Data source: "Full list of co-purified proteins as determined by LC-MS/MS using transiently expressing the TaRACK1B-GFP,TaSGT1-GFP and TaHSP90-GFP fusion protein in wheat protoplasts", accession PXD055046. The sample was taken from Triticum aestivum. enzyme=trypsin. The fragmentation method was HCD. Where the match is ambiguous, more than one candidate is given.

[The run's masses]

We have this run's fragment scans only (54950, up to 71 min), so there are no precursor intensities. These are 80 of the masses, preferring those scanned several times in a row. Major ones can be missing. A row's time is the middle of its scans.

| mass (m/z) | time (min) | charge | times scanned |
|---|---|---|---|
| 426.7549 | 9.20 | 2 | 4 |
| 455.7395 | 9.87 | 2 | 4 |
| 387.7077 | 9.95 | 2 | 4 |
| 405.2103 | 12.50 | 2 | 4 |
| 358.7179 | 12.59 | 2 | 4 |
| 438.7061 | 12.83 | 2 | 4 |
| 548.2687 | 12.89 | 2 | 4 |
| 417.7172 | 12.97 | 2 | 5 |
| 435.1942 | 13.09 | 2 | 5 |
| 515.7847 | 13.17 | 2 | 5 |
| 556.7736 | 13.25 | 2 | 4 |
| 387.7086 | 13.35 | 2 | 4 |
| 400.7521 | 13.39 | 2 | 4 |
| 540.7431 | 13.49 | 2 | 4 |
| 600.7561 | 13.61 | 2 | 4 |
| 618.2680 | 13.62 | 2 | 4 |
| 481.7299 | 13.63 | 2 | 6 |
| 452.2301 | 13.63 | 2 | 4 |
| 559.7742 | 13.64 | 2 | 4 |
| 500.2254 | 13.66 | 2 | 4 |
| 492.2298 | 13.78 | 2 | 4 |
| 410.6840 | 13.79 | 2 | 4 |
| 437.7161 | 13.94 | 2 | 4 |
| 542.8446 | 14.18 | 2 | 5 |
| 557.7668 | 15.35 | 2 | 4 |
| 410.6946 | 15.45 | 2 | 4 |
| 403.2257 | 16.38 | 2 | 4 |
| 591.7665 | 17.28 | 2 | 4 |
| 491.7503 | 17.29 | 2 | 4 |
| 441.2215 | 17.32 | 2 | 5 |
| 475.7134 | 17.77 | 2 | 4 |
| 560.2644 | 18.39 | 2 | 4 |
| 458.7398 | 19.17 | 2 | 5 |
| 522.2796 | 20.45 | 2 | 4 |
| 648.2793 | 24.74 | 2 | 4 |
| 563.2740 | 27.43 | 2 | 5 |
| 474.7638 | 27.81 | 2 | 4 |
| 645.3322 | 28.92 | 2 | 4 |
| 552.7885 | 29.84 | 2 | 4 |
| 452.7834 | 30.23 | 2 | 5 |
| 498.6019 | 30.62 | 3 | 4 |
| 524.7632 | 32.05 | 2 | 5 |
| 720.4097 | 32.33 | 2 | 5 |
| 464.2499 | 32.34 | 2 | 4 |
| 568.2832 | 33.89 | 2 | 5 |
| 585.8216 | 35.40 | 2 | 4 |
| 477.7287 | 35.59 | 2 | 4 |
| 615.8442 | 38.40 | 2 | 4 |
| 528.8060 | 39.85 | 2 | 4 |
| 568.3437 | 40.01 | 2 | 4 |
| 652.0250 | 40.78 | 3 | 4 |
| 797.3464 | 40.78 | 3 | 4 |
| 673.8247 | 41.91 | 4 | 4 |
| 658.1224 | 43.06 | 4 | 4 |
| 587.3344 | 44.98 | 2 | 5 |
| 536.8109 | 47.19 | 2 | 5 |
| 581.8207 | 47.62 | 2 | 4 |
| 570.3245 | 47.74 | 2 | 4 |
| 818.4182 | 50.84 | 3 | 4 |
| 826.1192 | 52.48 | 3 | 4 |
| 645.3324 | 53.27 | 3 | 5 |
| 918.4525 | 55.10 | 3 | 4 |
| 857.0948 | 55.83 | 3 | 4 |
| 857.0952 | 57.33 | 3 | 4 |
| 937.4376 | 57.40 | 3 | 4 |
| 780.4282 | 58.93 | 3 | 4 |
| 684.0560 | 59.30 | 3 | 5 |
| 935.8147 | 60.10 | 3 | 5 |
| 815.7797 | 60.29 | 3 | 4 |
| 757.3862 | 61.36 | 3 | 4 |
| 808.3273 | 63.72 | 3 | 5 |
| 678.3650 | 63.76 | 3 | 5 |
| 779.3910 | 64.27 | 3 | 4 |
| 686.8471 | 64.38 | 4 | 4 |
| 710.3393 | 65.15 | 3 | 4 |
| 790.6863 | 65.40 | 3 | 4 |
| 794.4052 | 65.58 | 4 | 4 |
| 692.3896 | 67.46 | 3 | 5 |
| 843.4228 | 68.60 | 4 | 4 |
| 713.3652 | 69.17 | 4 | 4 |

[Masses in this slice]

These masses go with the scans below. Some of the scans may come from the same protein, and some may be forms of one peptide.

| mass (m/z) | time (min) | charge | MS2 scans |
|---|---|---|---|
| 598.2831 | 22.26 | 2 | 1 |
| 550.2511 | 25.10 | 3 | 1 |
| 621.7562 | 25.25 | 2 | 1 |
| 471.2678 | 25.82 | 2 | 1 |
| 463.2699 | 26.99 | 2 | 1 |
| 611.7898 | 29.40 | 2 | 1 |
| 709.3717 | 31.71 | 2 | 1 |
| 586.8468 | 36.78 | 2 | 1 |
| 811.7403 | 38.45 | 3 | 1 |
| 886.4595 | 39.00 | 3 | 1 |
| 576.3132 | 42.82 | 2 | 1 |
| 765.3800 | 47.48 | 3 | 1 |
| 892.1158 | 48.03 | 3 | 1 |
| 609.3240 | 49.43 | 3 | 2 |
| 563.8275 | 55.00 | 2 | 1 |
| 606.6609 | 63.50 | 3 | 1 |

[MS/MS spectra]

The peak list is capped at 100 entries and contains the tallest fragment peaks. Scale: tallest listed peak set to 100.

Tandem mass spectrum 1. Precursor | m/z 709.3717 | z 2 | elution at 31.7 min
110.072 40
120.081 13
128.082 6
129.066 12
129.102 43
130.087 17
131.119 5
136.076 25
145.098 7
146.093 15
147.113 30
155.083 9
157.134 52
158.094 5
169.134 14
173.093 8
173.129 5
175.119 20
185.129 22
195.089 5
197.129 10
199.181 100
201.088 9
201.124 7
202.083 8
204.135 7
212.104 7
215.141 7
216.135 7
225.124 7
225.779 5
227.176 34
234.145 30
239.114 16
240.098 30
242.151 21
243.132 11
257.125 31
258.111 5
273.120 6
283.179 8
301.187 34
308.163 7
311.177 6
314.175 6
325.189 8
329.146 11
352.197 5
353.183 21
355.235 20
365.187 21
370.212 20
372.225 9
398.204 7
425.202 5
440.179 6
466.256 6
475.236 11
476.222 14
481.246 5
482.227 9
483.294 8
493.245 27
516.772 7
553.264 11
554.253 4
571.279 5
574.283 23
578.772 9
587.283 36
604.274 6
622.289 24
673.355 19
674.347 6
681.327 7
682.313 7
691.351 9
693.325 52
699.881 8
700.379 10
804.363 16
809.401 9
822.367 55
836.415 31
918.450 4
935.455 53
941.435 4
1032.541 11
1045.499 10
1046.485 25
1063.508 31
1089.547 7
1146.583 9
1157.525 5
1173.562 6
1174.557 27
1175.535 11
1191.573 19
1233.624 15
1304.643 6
Suggested sequence: AISGGPVYVSDAPGK
Probability correct: 50%
Close rivals: ALSGGPVYVSDAPGK [50%]
Annotation (top candidate):
m/z 129.102: y1-H2O
m/z 130.087: y1-NH3
m/z 136.076: imm Y
m/z 147.113: y1
m/z 157.134: a2
m/z 185.129: b2
m/z 202.083: internal SGG
m/z 204.135: y2
m/z 212.104: internal GGP
m/z 283.179: y3-H2O
m/z 301.187: y3
m/z 311.177: b4-H2O
m/z 372.225: y4
m/z 516.772: y10^2
m/z 574.283: y6
m/z 673.355: y7
m/z 836.415: y8
m/z 918.450: y9-NH3
m/z 1032.541: y10
m/z 1089.547: y11
m/z 1146.583: y12
m/z 1233.624: y13

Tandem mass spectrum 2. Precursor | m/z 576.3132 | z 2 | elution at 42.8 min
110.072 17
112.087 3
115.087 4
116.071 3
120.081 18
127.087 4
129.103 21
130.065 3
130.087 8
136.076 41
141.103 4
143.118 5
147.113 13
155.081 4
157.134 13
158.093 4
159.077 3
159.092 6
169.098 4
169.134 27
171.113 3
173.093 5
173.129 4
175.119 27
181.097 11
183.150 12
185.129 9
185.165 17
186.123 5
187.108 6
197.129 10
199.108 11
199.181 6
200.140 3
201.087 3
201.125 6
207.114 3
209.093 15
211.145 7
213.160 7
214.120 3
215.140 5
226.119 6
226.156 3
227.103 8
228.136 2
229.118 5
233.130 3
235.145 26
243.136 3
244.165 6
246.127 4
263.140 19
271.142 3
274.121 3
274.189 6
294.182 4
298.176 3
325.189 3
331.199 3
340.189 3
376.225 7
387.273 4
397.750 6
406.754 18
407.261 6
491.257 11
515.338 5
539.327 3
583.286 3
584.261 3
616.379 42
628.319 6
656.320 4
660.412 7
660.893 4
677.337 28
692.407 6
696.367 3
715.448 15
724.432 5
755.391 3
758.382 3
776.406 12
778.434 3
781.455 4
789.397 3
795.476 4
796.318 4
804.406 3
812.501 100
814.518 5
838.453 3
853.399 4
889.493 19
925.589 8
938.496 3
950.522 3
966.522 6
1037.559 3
Suggested sequence: YVLVWGTSAR
Probability correct: 98%
Annotation:
m/z 112.087: imm R-NH3
m/z 136.076: imm Y
m/z 158.093: y1-NH3
m/z 159.092: imm W
m/z 175.119: y1
m/z 235.145: a2
m/z 263.140: b2
m/z 376.225: b3
m/z 491.257: y5
m/z 677.337: y6
m/z 776.406: y7
m/z 889.493: y8
Likely also present: EPIPVTQLVR (2+), giving b2 227.103, y2 274.189, b3 340.189, y3 387.273, y5 616.379, y6 715.448, y7 812.501, y8 925.589

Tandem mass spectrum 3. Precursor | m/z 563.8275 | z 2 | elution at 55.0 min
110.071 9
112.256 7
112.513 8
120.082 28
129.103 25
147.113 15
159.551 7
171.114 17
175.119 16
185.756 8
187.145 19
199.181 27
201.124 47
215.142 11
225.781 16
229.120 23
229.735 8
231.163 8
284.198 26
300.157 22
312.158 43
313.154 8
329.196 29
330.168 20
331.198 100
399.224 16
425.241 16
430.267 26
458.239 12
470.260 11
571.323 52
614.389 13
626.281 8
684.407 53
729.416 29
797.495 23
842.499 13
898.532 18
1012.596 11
Suggested sequence: DLTLIIEPGR
Probability correct: 99%
Annotation:
m/z 175.119: y1
m/z 187.145: internal LT-CO
m/z 201.124: a2
m/z 215.142: internal LT
m/z 229.120: b2
m/z 312.158: b3-H2O
m/z 329.196: y3
m/z 330.168: b3
m/z 425.241: b4-H2O
m/z 458.239: y4
m/z 571.323: y5
m/z 684.407: y6
m/z 797.495: y7
m/z 898.532: y8

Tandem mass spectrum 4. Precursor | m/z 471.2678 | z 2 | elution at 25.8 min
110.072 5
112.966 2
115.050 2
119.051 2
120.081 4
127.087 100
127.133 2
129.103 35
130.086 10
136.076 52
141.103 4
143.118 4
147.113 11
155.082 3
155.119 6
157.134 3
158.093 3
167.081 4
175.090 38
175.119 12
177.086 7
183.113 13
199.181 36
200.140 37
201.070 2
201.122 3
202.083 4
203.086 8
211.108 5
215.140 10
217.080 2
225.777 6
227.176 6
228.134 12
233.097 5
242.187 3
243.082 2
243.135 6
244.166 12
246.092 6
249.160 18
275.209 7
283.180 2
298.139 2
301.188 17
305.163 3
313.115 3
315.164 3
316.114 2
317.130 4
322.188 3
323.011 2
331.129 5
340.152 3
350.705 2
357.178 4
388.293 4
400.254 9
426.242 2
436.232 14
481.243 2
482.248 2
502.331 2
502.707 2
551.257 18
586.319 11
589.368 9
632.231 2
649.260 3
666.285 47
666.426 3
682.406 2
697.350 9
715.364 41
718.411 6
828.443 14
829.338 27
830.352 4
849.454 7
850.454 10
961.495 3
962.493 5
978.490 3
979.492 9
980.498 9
Suggested sequence: LLEGEVGPK
Probability correct: 99%
Annotation:
m/z 129.103: y1-H2O
m/z 130.086: y1-NH3
m/z 147.113: y1
m/z 199.181: a2
m/z 227.176: b2
m/z 244.166: y2
m/z 301.188: y3
m/z 316.114: internal EGE
m/z 400.254: y4
m/z 586.319: y6
m/z 697.350: y7-H2O
m/z 715.364: y7
m/z 828.443: y8
Likely also present: AMNLEMESNLKK (3+), giving b2 203.086, y2 275.209, b3 317.130, y3 388.293, y5 589.368, y6 718.411, y7 849.454, y8 978.490

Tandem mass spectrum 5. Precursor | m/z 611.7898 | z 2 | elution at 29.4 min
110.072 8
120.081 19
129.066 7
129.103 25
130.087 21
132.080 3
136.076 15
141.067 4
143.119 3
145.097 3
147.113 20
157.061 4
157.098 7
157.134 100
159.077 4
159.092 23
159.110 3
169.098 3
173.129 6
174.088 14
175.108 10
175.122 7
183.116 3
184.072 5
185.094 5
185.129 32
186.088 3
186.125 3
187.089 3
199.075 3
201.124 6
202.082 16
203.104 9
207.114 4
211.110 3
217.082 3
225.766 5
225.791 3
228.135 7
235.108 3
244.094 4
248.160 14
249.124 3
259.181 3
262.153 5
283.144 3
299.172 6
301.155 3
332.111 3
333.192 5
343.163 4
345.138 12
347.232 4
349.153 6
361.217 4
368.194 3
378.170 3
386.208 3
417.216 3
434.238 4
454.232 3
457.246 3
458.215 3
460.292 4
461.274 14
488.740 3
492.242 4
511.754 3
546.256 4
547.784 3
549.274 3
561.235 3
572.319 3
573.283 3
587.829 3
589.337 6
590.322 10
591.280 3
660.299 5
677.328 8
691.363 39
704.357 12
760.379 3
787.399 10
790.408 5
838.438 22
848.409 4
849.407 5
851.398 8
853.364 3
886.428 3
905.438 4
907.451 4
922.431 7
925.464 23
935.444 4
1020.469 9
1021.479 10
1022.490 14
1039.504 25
Suggested sequence: TTDDIQDTWK
Probability correct: 90%
Annotation:
m/z 129.103: y1-H2O
m/z 130.087: y1-NH3
m/z 147.113: y1
m/z 159.092: imm W
m/z 175.108: a2
m/z 185.094: b2-H2O
m/z 203.104: b2
m/z 333.192: y2
m/z 417.216: y3-NH3
m/z 434.238: y3
m/z 549.274: y4
m/z 660.299: y5-NH3
m/z 677.328: y5
m/z 790.408: y6
m/z 905.438: y7
m/z 1020.469: y8
m/z 1021.479: y8 iso1

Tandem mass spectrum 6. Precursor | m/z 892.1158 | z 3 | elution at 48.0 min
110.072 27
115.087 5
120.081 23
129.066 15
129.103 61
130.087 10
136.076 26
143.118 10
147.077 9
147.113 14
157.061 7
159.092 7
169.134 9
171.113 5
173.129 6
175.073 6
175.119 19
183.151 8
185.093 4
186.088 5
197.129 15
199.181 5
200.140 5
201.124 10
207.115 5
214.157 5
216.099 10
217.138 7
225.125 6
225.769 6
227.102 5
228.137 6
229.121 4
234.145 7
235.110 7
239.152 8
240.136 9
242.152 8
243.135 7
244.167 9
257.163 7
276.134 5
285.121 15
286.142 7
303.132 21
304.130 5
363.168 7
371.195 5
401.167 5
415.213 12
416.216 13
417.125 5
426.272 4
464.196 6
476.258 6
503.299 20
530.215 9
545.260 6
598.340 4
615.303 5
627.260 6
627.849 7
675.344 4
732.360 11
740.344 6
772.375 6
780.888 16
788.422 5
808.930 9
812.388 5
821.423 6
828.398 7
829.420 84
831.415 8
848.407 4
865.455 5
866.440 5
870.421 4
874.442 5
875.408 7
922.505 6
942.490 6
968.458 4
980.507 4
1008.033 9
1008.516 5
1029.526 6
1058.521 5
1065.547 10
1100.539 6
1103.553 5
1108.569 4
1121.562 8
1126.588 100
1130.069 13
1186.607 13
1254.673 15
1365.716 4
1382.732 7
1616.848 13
Suggested sequence: SSQLEDGDIISFQKPSIPGGDTQVR
Probability correct: 99%
Annotation:
m/z 120.081: imm F
m/z 147.077: a2
m/z 157.061: b2-H2O
m/z 173.129: internal IS-CO
m/z 175.073: b2
m/z 175.119: y1
m/z 185.093: internal PS
m/z 200.140: internal QV-CO
m/z 201.124: internal IS
m/z 207.115: internal SF-CO
m/z 214.157: internal QL-CO
m/z 216.099: internal SQ
m/z 225.125: internal LE-H2O
m/z 228.137: internal QV
m/z 229.121: internal DI
m/z 235.110: internal SF
m/z 242.152: internal QL
m/z 243.135: internal LE
m/z 257.163: y2-NH3
m/z 276.134: internal FQ
m/z 285.121: b3-H2O
m/z 286.142: internal GDI
m/z 303.132: b3
m/z 363.168: internal SFQ
m/z 371.195: internal QLE
m/z 401.167: internal DGDI
m/z 415.213: y8^2
m/z 416.216: b4
m/z 417.125: internal EDGD
m/z 426.272: internal KPSI
m/z 503.299: y4
m/z 545.260: b5
m/z 627.849: y12^2
m/z 675.344: y6
m/z 732.360: y7
m/z 808.930: y15^2
m/z 812.388: y8-NH3
m/z 829.420: y8
m/z 865.455: y16^2
m/z 942.490: y9
m/z 1008.033: y19^2
m/z 1029.526: y10
m/z 1058.521: b10
m/z 1065.547: y20^2
m/z 1108.569: y11-H2O
m/z 1121.562: y21-NH3^2
m/z 1126.588: y11
m/z 1130.069: y21^2
m/z 1186.607: y22^2
m/z 1254.673: y12
m/z 1365.716: y13-NH3
m/z 1382.732: y13
m/z 1616.848: y15

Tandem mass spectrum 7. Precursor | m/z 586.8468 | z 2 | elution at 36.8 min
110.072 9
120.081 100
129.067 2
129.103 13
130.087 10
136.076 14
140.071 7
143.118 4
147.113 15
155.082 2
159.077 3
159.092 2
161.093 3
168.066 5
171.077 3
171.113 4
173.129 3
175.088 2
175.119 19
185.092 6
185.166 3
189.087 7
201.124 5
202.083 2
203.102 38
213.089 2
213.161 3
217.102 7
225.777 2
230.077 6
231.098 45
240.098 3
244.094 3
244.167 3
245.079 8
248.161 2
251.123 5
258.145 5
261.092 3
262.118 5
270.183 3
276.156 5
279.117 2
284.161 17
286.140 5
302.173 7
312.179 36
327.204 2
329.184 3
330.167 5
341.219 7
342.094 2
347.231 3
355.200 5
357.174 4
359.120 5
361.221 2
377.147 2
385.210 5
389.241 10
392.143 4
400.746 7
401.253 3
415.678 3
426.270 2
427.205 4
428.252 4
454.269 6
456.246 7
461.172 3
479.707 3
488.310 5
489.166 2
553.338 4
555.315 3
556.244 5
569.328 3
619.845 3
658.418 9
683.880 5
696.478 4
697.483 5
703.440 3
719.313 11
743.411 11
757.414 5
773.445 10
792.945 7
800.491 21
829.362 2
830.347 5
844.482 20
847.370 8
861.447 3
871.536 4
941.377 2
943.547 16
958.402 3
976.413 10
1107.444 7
Suggested sequence: TSLAPGSLVVTK
Probability correct: 90%
Annotation:
m/z 129.103: y1-H2O
m/z 130.087: y1-NH3
m/z 147.113: y1
m/z 161.093: a2
m/z 171.077: b2-H2O
m/z 189.087: b2
m/z 248.161: y2
m/z 284.161: b3-H2O
m/z 302.173: b3
m/z 347.231: y3
m/z 355.200: b4-H2O
m/z 400.746: y8^2
m/z 703.440: y7
m/z 800.491: y8
m/z 871.536: y9
Likely also present: TEVADGLVLEK (2+), giving b2 231.098, y2 276.156, b3 330.167, y3 389.241, y4 488.310, y6 658.418, y7 773.445, y8 844.482, y9 943.547

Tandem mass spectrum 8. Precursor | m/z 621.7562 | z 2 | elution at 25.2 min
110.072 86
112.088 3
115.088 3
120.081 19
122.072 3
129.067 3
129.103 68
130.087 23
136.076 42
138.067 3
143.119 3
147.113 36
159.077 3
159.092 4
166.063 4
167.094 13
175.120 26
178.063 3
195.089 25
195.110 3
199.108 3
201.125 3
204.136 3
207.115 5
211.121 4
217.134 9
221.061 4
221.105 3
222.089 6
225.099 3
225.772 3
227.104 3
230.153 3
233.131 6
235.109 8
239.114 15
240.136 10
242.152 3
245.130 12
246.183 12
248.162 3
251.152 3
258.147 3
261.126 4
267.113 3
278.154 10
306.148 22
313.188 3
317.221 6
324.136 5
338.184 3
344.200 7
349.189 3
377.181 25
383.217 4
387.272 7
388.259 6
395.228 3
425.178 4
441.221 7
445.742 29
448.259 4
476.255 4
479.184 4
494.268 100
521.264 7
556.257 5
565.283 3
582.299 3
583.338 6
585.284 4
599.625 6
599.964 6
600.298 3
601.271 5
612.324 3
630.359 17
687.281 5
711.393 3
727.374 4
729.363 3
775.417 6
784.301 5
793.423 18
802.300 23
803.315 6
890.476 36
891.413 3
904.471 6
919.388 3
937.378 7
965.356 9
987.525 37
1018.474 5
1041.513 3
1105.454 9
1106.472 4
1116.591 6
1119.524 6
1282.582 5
Suggested sequence: HGETFDDYMK
Probability correct: 99%
Annotation:
m/z 110.072: imm H
m/z 120.081: imm F
m/z 129.103: y1-H2O
m/z 130.087: y1-NH3
m/z 136.076: imm Y
m/z 147.113: y1
m/z 167.094: a2
m/z 195.089: b2
m/z 261.126: y2-NH3
m/z 278.154: y2
m/z 324.136: b3
m/z 425.178: b4
m/z 441.221: y3
m/z 687.281: b6
m/z 784.301: b7-H2O
m/z 802.300: b7
m/z 919.388: y7
m/z 965.356: b8
m/z 1105.454: y9

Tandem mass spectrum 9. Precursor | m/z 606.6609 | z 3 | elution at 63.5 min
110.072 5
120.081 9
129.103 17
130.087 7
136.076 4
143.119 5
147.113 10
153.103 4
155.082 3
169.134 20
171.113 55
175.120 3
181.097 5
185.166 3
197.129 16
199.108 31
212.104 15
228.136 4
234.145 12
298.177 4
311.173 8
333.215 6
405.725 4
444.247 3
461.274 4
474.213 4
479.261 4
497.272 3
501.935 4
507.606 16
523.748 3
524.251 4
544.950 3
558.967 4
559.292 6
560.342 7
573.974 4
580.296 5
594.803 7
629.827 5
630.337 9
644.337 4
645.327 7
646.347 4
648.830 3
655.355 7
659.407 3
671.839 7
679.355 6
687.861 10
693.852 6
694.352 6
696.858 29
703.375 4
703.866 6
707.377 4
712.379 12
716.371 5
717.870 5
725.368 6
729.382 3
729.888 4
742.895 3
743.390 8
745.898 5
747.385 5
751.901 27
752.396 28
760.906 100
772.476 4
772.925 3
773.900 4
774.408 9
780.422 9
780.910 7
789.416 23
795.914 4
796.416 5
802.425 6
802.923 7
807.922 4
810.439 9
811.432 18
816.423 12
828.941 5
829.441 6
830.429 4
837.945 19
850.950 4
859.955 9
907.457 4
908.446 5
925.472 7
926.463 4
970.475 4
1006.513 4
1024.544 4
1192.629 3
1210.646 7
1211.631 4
Suggested sequence: unidentified

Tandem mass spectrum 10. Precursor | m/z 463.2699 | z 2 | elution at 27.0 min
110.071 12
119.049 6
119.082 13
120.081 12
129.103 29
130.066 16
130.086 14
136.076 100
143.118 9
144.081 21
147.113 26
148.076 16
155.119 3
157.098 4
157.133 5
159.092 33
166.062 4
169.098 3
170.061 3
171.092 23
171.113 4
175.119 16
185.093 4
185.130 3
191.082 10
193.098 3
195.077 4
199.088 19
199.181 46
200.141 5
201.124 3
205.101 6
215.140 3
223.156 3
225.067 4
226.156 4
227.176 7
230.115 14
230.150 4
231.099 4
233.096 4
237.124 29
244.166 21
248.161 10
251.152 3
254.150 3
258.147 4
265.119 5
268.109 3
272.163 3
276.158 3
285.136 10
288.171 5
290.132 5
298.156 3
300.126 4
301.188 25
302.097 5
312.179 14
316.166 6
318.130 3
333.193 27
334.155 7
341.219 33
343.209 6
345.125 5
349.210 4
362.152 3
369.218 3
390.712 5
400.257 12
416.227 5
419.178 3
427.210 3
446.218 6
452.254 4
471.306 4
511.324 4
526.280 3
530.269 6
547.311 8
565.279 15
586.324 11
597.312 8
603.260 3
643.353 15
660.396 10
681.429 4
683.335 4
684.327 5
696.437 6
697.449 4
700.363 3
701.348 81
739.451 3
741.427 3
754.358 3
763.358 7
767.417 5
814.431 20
Suggested sequence: TQLLEPPK
Probability correct: 90%
Annotation:
m/z 129.103: y1-H2O
m/z 130.086: y1-NH3
m/z 147.113: y1
m/z 226.156: y2-H2O
m/z 230.115: b2
m/z 244.166: y2
m/z 341.219: y3
m/z 452.254: y4-H2O
m/z 696.437: y6

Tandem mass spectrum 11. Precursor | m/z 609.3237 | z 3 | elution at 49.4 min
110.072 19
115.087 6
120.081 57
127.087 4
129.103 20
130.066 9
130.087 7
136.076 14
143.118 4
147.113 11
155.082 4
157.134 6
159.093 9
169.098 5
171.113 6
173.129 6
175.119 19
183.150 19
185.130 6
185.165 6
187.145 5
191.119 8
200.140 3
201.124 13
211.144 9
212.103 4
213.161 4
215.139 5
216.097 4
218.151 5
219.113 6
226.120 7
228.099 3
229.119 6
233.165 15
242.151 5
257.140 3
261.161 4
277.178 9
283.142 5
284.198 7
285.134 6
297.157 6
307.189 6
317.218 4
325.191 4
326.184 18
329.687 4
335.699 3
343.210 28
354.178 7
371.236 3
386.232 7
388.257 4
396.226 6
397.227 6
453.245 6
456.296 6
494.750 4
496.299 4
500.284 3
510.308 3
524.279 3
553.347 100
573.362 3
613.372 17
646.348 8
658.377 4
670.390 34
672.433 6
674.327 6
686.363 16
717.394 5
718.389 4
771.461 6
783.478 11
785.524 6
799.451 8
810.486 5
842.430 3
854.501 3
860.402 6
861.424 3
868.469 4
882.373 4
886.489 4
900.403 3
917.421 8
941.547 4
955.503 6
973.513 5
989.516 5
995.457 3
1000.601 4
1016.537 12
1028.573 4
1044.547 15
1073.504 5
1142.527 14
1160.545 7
Suggested sequence: FIEFHGEGVGSIPLPAR
Probability correct: 99%
Annotation:
m/z 110.072: imm H
m/z 120.081: imm F
m/z 175.119: y1
m/z 233.165: a2
m/z 261.161: b2
m/z 277.178: y5^2
m/z 326.184: y3-NH3
m/z 343.210: y3
m/z 456.296: y4
m/z 553.347: y5
m/z 674.327: b5
m/z 810.486: y8
m/z 860.402: b7
m/z 917.421: b8
m/z 1073.504: b10
m/z 1142.527: b11-H2O
m/z 1160.545: b11

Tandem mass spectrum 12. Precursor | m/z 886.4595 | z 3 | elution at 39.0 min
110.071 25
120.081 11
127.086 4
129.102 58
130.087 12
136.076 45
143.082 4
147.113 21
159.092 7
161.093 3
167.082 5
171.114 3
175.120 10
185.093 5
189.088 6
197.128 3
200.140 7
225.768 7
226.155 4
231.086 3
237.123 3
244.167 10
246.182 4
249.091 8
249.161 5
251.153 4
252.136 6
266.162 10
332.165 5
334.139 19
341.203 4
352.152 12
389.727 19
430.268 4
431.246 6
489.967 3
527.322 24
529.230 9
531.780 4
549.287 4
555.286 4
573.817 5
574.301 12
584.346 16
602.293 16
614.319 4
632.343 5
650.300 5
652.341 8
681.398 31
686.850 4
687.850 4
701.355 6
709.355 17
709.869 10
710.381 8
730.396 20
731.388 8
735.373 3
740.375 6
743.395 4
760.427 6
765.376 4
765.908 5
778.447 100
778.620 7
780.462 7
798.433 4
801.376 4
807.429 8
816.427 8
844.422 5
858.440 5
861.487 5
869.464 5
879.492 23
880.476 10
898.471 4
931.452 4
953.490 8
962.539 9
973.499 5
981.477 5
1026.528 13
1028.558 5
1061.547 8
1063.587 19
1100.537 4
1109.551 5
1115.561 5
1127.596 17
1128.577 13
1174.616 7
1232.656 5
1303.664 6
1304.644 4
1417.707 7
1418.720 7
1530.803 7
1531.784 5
Suggested sequence: STYIHKPAYLENITM[Oxidation]TPPGPPSVK
Probability correct: 99%
Annotation:
m/z 110.071: imm H
m/z 129.102: y1-H2O
m/z 130.087: y1-NH3
m/z 136.076: imm Y
m/z 147.113: y1
m/z 161.093: a2
m/z 167.082: internal PS-H2O
m/z 185.093: internal PS
m/z 189.088: b2
m/z 226.155: internal KP
m/z 246.182: y2
m/z 249.091: internal TM[Oxidation]
m/z 251.153: internal IH
m/z 252.136: internal PPG
m/z 266.162: internal HK
m/z 334.139: b3-H2O
m/z 341.203: y7^2
m/z 352.152: b3
m/z 389.727: y8^2
m/z 430.268: y4
m/z 431.246: y9-H2O^2
m/z 527.322: y5
m/z 555.286: y11-H2O^2
m/z 574.301: a5
m/z 584.346: y6
m/z 602.293: b5
m/z 652.341: b11^2
m/z 681.398: y7
m/z 709.355: b12^2
m/z 730.396: b6
m/z 760.427: y8-H2O
m/z 765.908: b13^2
m/z 778.447: y8
m/z 807.429: b14-H2O^2
m/z 816.427: b14^2
m/z 861.487: y9-H2O
m/z 879.492: y9
m/z 880.476: b8-H2O
m/z 898.471: b8
m/z 931.452: b16-H2O^2
m/z 962.539: y10-CH4SO
m/z 1026.528: y10
m/z 1028.558: y19^2
m/z 1061.547: b9
m/z 1063.587: y11-CH4SO
m/z 1109.551: y11-H2O
m/z 1127.596: y11
m/z 1174.616: b10
m/z 1303.664: b11
m/z 1417.707: b12
m/z 1418.720: b12 iso1
m/z 1530.803: b13

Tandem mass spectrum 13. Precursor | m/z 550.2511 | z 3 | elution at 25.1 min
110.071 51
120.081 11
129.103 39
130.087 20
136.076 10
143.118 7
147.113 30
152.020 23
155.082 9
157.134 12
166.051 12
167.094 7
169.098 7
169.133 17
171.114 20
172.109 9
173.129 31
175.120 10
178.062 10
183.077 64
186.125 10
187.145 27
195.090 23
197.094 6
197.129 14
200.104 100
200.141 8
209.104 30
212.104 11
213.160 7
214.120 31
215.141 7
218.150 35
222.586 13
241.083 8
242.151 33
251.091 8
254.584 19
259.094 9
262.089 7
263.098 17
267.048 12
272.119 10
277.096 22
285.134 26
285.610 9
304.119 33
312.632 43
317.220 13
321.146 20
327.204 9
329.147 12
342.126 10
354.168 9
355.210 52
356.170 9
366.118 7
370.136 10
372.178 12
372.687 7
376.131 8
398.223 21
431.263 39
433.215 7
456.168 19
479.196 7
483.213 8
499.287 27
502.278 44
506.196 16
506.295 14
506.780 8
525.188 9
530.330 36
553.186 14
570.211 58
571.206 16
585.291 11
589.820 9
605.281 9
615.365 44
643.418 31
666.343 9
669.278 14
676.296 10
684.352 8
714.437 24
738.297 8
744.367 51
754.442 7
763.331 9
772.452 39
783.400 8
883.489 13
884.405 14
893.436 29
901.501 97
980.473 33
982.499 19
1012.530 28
Suggested sequence: no confident match
Seems to contain ions of: AQEELVNVAK (2+), giving y1 147.113, b2 200.104, y2 218.150, y3 317.220, b3 329.147, y4 431.263, y5 530.330, y6 643.418, y7 772.452, y8 901.501

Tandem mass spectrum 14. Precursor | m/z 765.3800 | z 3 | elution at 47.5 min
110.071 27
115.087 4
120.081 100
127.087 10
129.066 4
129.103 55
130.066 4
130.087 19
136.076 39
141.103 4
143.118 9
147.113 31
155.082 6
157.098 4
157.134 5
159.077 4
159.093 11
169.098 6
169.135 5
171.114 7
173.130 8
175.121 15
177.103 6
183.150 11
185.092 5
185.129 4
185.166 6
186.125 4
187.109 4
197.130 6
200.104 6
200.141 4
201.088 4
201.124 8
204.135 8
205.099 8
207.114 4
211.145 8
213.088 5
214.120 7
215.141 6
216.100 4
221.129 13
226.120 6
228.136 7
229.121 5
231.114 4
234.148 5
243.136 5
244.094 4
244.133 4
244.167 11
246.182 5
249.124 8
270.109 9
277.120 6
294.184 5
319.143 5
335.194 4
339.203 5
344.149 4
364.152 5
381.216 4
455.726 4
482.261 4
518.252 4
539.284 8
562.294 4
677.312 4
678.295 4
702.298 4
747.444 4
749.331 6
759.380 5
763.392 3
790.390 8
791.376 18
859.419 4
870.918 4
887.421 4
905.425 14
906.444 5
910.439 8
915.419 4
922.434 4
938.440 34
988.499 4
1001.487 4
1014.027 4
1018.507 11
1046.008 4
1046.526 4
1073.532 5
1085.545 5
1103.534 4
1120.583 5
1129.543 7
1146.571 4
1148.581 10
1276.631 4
Suggested sequence: INDRYEFPLQLDLDKDDGK
Probability correct: 99%
Annotation:
m/z 120.081: imm F
m/z 129.103: y1-H2O
m/z 130.087: y1-NH3
m/z 136.076: imm Y
m/z 147.113: y1
m/z 183.150: internal PL-CO
m/z 186.125: y2-H2O
m/z 187.109: y2-NH3
m/z 200.141: a2
m/z 201.124: internal LD-CO
m/z 204.135: y2
m/z 211.145: internal PL
m/z 228.136: b2
m/z 229.121: internal LD
m/z 249.124: internal EF-CO
m/z 277.120: internal EF
m/z 339.203: internal PLQ
m/z 344.149: internal DLD
m/z 518.252: b8^2
m/z 562.294: y5
m/z 677.312: y6
m/z 759.380: p-H2O^3
m/z 790.390: y7
m/z 791.376: b6
m/z 887.421: y8-H2O
m/z 905.425: y8
m/z 938.440: b7
m/z 988.499: b16^2
m/z 1001.487: y9-NH3
m/z 1018.507: y9
m/z 1046.008: b17^2
m/z 1120.583: a9
m/z 1129.543: y10-NH3
m/z 1146.571: y10
m/z 1148.581: b9
m/z 1276.631: b10

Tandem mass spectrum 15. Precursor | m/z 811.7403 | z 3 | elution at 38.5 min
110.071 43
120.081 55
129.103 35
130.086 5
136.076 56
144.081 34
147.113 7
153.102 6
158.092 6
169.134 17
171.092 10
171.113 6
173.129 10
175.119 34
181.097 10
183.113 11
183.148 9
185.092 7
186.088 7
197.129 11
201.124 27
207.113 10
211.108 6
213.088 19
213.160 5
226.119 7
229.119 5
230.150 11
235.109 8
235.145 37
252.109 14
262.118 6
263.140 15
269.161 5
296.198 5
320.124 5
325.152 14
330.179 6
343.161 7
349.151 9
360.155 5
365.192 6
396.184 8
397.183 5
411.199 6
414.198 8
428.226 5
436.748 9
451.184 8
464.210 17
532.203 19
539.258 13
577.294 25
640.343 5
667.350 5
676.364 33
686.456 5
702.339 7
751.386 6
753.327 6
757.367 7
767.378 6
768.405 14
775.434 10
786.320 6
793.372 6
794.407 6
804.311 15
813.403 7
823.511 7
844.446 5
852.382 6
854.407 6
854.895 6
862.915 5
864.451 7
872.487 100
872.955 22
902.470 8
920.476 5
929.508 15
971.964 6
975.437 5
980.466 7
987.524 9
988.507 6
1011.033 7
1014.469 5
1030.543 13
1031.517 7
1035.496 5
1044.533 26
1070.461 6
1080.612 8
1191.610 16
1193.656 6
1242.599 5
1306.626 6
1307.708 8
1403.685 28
Suggested sequence: VYTKPQGQQPDFGDPVVLSSDR
Probability correct: 99%
Annotation:
m/z 120.081: imm F
m/z 136.076: imm Y
m/z 158.092: y1-NH3
m/z 169.134: internal PV-CO
m/z 173.129: internal LS-CO
m/z 175.119: y1
m/z 183.113: internal LS-H2O
m/z 185.092: internal PD-CO
m/z 186.088: internal QG
m/z 197.129: internal PV
m/z 201.124: internal LS
m/z 213.088: internal PD
m/z 213.160: internal VL
m/z 226.119: internal PQ
m/z 230.150: internal TK
m/z 235.145: a2
m/z 263.140: b2
m/z 296.198: internal PVV
m/z 320.124: internal DFG
m/z 360.155: y3-NH3
m/z 411.199: internal PQGQ
m/z 428.226: y8-NH3^2
m/z 436.748: y8^2
m/z 464.210: y4
m/z 532.203: internal PDFGD
m/z 539.258: internal PQGQQ
m/z 577.294: y5
m/z 676.364: y6
m/z 702.339: y13^2
m/z 757.367: y14-H2O^2
m/z 775.434: y7
m/z 872.487: y8
m/z 902.470: b8
m/z 987.524: y9
m/z 1030.543: b9
m/z 1044.533: y10
m/z 1191.610: y11
m/z 1242.599: b11
m/z 1306.626: y12
m/z 1403.685: y13

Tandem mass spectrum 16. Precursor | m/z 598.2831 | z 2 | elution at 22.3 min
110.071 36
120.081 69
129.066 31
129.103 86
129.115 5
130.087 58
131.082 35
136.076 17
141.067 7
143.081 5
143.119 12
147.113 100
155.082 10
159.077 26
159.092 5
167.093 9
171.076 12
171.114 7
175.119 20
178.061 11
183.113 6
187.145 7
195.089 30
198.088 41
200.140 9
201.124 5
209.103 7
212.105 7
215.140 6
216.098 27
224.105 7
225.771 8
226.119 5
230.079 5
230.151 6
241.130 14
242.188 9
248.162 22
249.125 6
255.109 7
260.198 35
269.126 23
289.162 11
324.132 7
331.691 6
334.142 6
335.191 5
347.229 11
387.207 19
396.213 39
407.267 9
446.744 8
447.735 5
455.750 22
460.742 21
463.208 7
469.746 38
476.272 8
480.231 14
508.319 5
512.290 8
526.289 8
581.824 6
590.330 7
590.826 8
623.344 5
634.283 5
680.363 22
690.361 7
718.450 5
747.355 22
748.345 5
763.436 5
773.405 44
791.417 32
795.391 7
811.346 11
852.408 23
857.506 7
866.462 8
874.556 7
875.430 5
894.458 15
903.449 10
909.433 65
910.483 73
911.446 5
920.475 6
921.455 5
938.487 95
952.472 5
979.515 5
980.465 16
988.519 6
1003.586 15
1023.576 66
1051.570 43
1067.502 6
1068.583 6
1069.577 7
Suggested sequence: GASAGGDGFEVTK
Probability correct: 99%
Annotation:
m/z 120.081: imm F
m/z 129.066: b2
m/z 129.103: y1-H2O
m/z 130.087: y1-NH3
m/z 147.113: y1
m/z 198.088: b3-H2O
m/z 216.098: b3
m/z 230.079: internal GGD
m/z 230.151: y2-H2O
m/z 248.162: y2
m/z 269.126: b4-H2O
m/z 334.142: internal GFE
m/z 347.229: y3
m/z 476.272: y4
m/z 623.344: y5
m/z 680.363: y6
m/z 795.391: y7
m/z 852.408: y8
m/z 909.433: y9
m/z 980.465: y10
m/z 1067.502: y11

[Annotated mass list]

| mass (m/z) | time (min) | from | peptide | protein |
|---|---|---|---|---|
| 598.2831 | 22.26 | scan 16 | GASAGGDGFEVTK | OBG-type G domain-containing protein (A0A9R1FYU4) |
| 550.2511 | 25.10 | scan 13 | no label | - |
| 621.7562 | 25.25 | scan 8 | HGETFDDYMK | diaminopimelate decarboxylase (A0A9R1L576) |
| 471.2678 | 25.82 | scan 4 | LLEGEVGPK | aconitate hydratase (A0A3B6FPR7) |
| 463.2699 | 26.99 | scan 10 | TQLLEPPK | OBG-type G domain-containing protein (A0A9R1FYU4) |
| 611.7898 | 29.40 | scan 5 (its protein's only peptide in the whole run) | TTDDIQDTWK | Alpha-galactosidase (A0A9R1EAC5) (rests on one peptide) |
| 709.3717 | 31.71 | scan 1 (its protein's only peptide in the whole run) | AISGGPVYVSDAPGK (I or L uncertain) | galactinol--sucrose galactosyltransferase (A0A3B6S9N8) (rests on one peptide) |
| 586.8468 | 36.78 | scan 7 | TSLAPGSLVVTK | aconitate hydratase (A0A3B6FPR7) |
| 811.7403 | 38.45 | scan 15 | VYTKPQGQQPDFGDPVVLSSDR | OBG-type G domain-containing protein (A0A9R1FYU4) |
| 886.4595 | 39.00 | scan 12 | STYIHKPAYLENITM[Oxidation]TPPGPPSVK | aconitate hydratase (A0A3B6FPR7) |
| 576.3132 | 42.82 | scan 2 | YVLVWGTSAR | OBG-type G domain-containing protein (A0A9R1FYU4) |
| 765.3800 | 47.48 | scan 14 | INDRYEFPLQLDLDKDDGK | ubiquitinyl hydrolase 1 (A0A3B6LID4) |
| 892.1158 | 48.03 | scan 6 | SSQLEDGDIISFQKPSIPGGDTQVR | ubiquitinyl hydrolase 1 (A0A3B6LID4) |
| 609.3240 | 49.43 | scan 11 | FIEFHGEGVGSIPLPAR | aconitate hydratase (A0A3B6FPR7) |
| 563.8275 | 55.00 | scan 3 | DLTLIIEPGR | diaminopimelate decarboxylase (A0A9R1L576) |
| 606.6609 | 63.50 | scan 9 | no label | - |

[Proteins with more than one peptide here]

- Scans 2, 10, 15 and 16: 4 peptides of OBG-type G domain-containing protein (CFC21_035318, A0A9R1FYU4). These scans cover residues 39-59, 292-313 and 335-344 of its 399 residues.
- Scans 3 and 8: 2 peptides of diaminopimelate decarboxylase (CFC21_082617, A0A9R1L576). These scans cover residues 333-342 and 468-477 of its 484 residues.
- Scans 4, 7, 11 and 12: 4 peptides of aconitate hydratase (LOC123069649, A0A3B6FPR7). These scans cover residues 389-405, 581-592, 752-775 and 845-853 of its 1004 residues.
- Scans 6 and 14: 2 peptides of ubiquitinyl hydrolase 1 (LOC123110922, A0A3B6LID4). These scans cover residues 417-435 and 774-798 of its 1127 residues.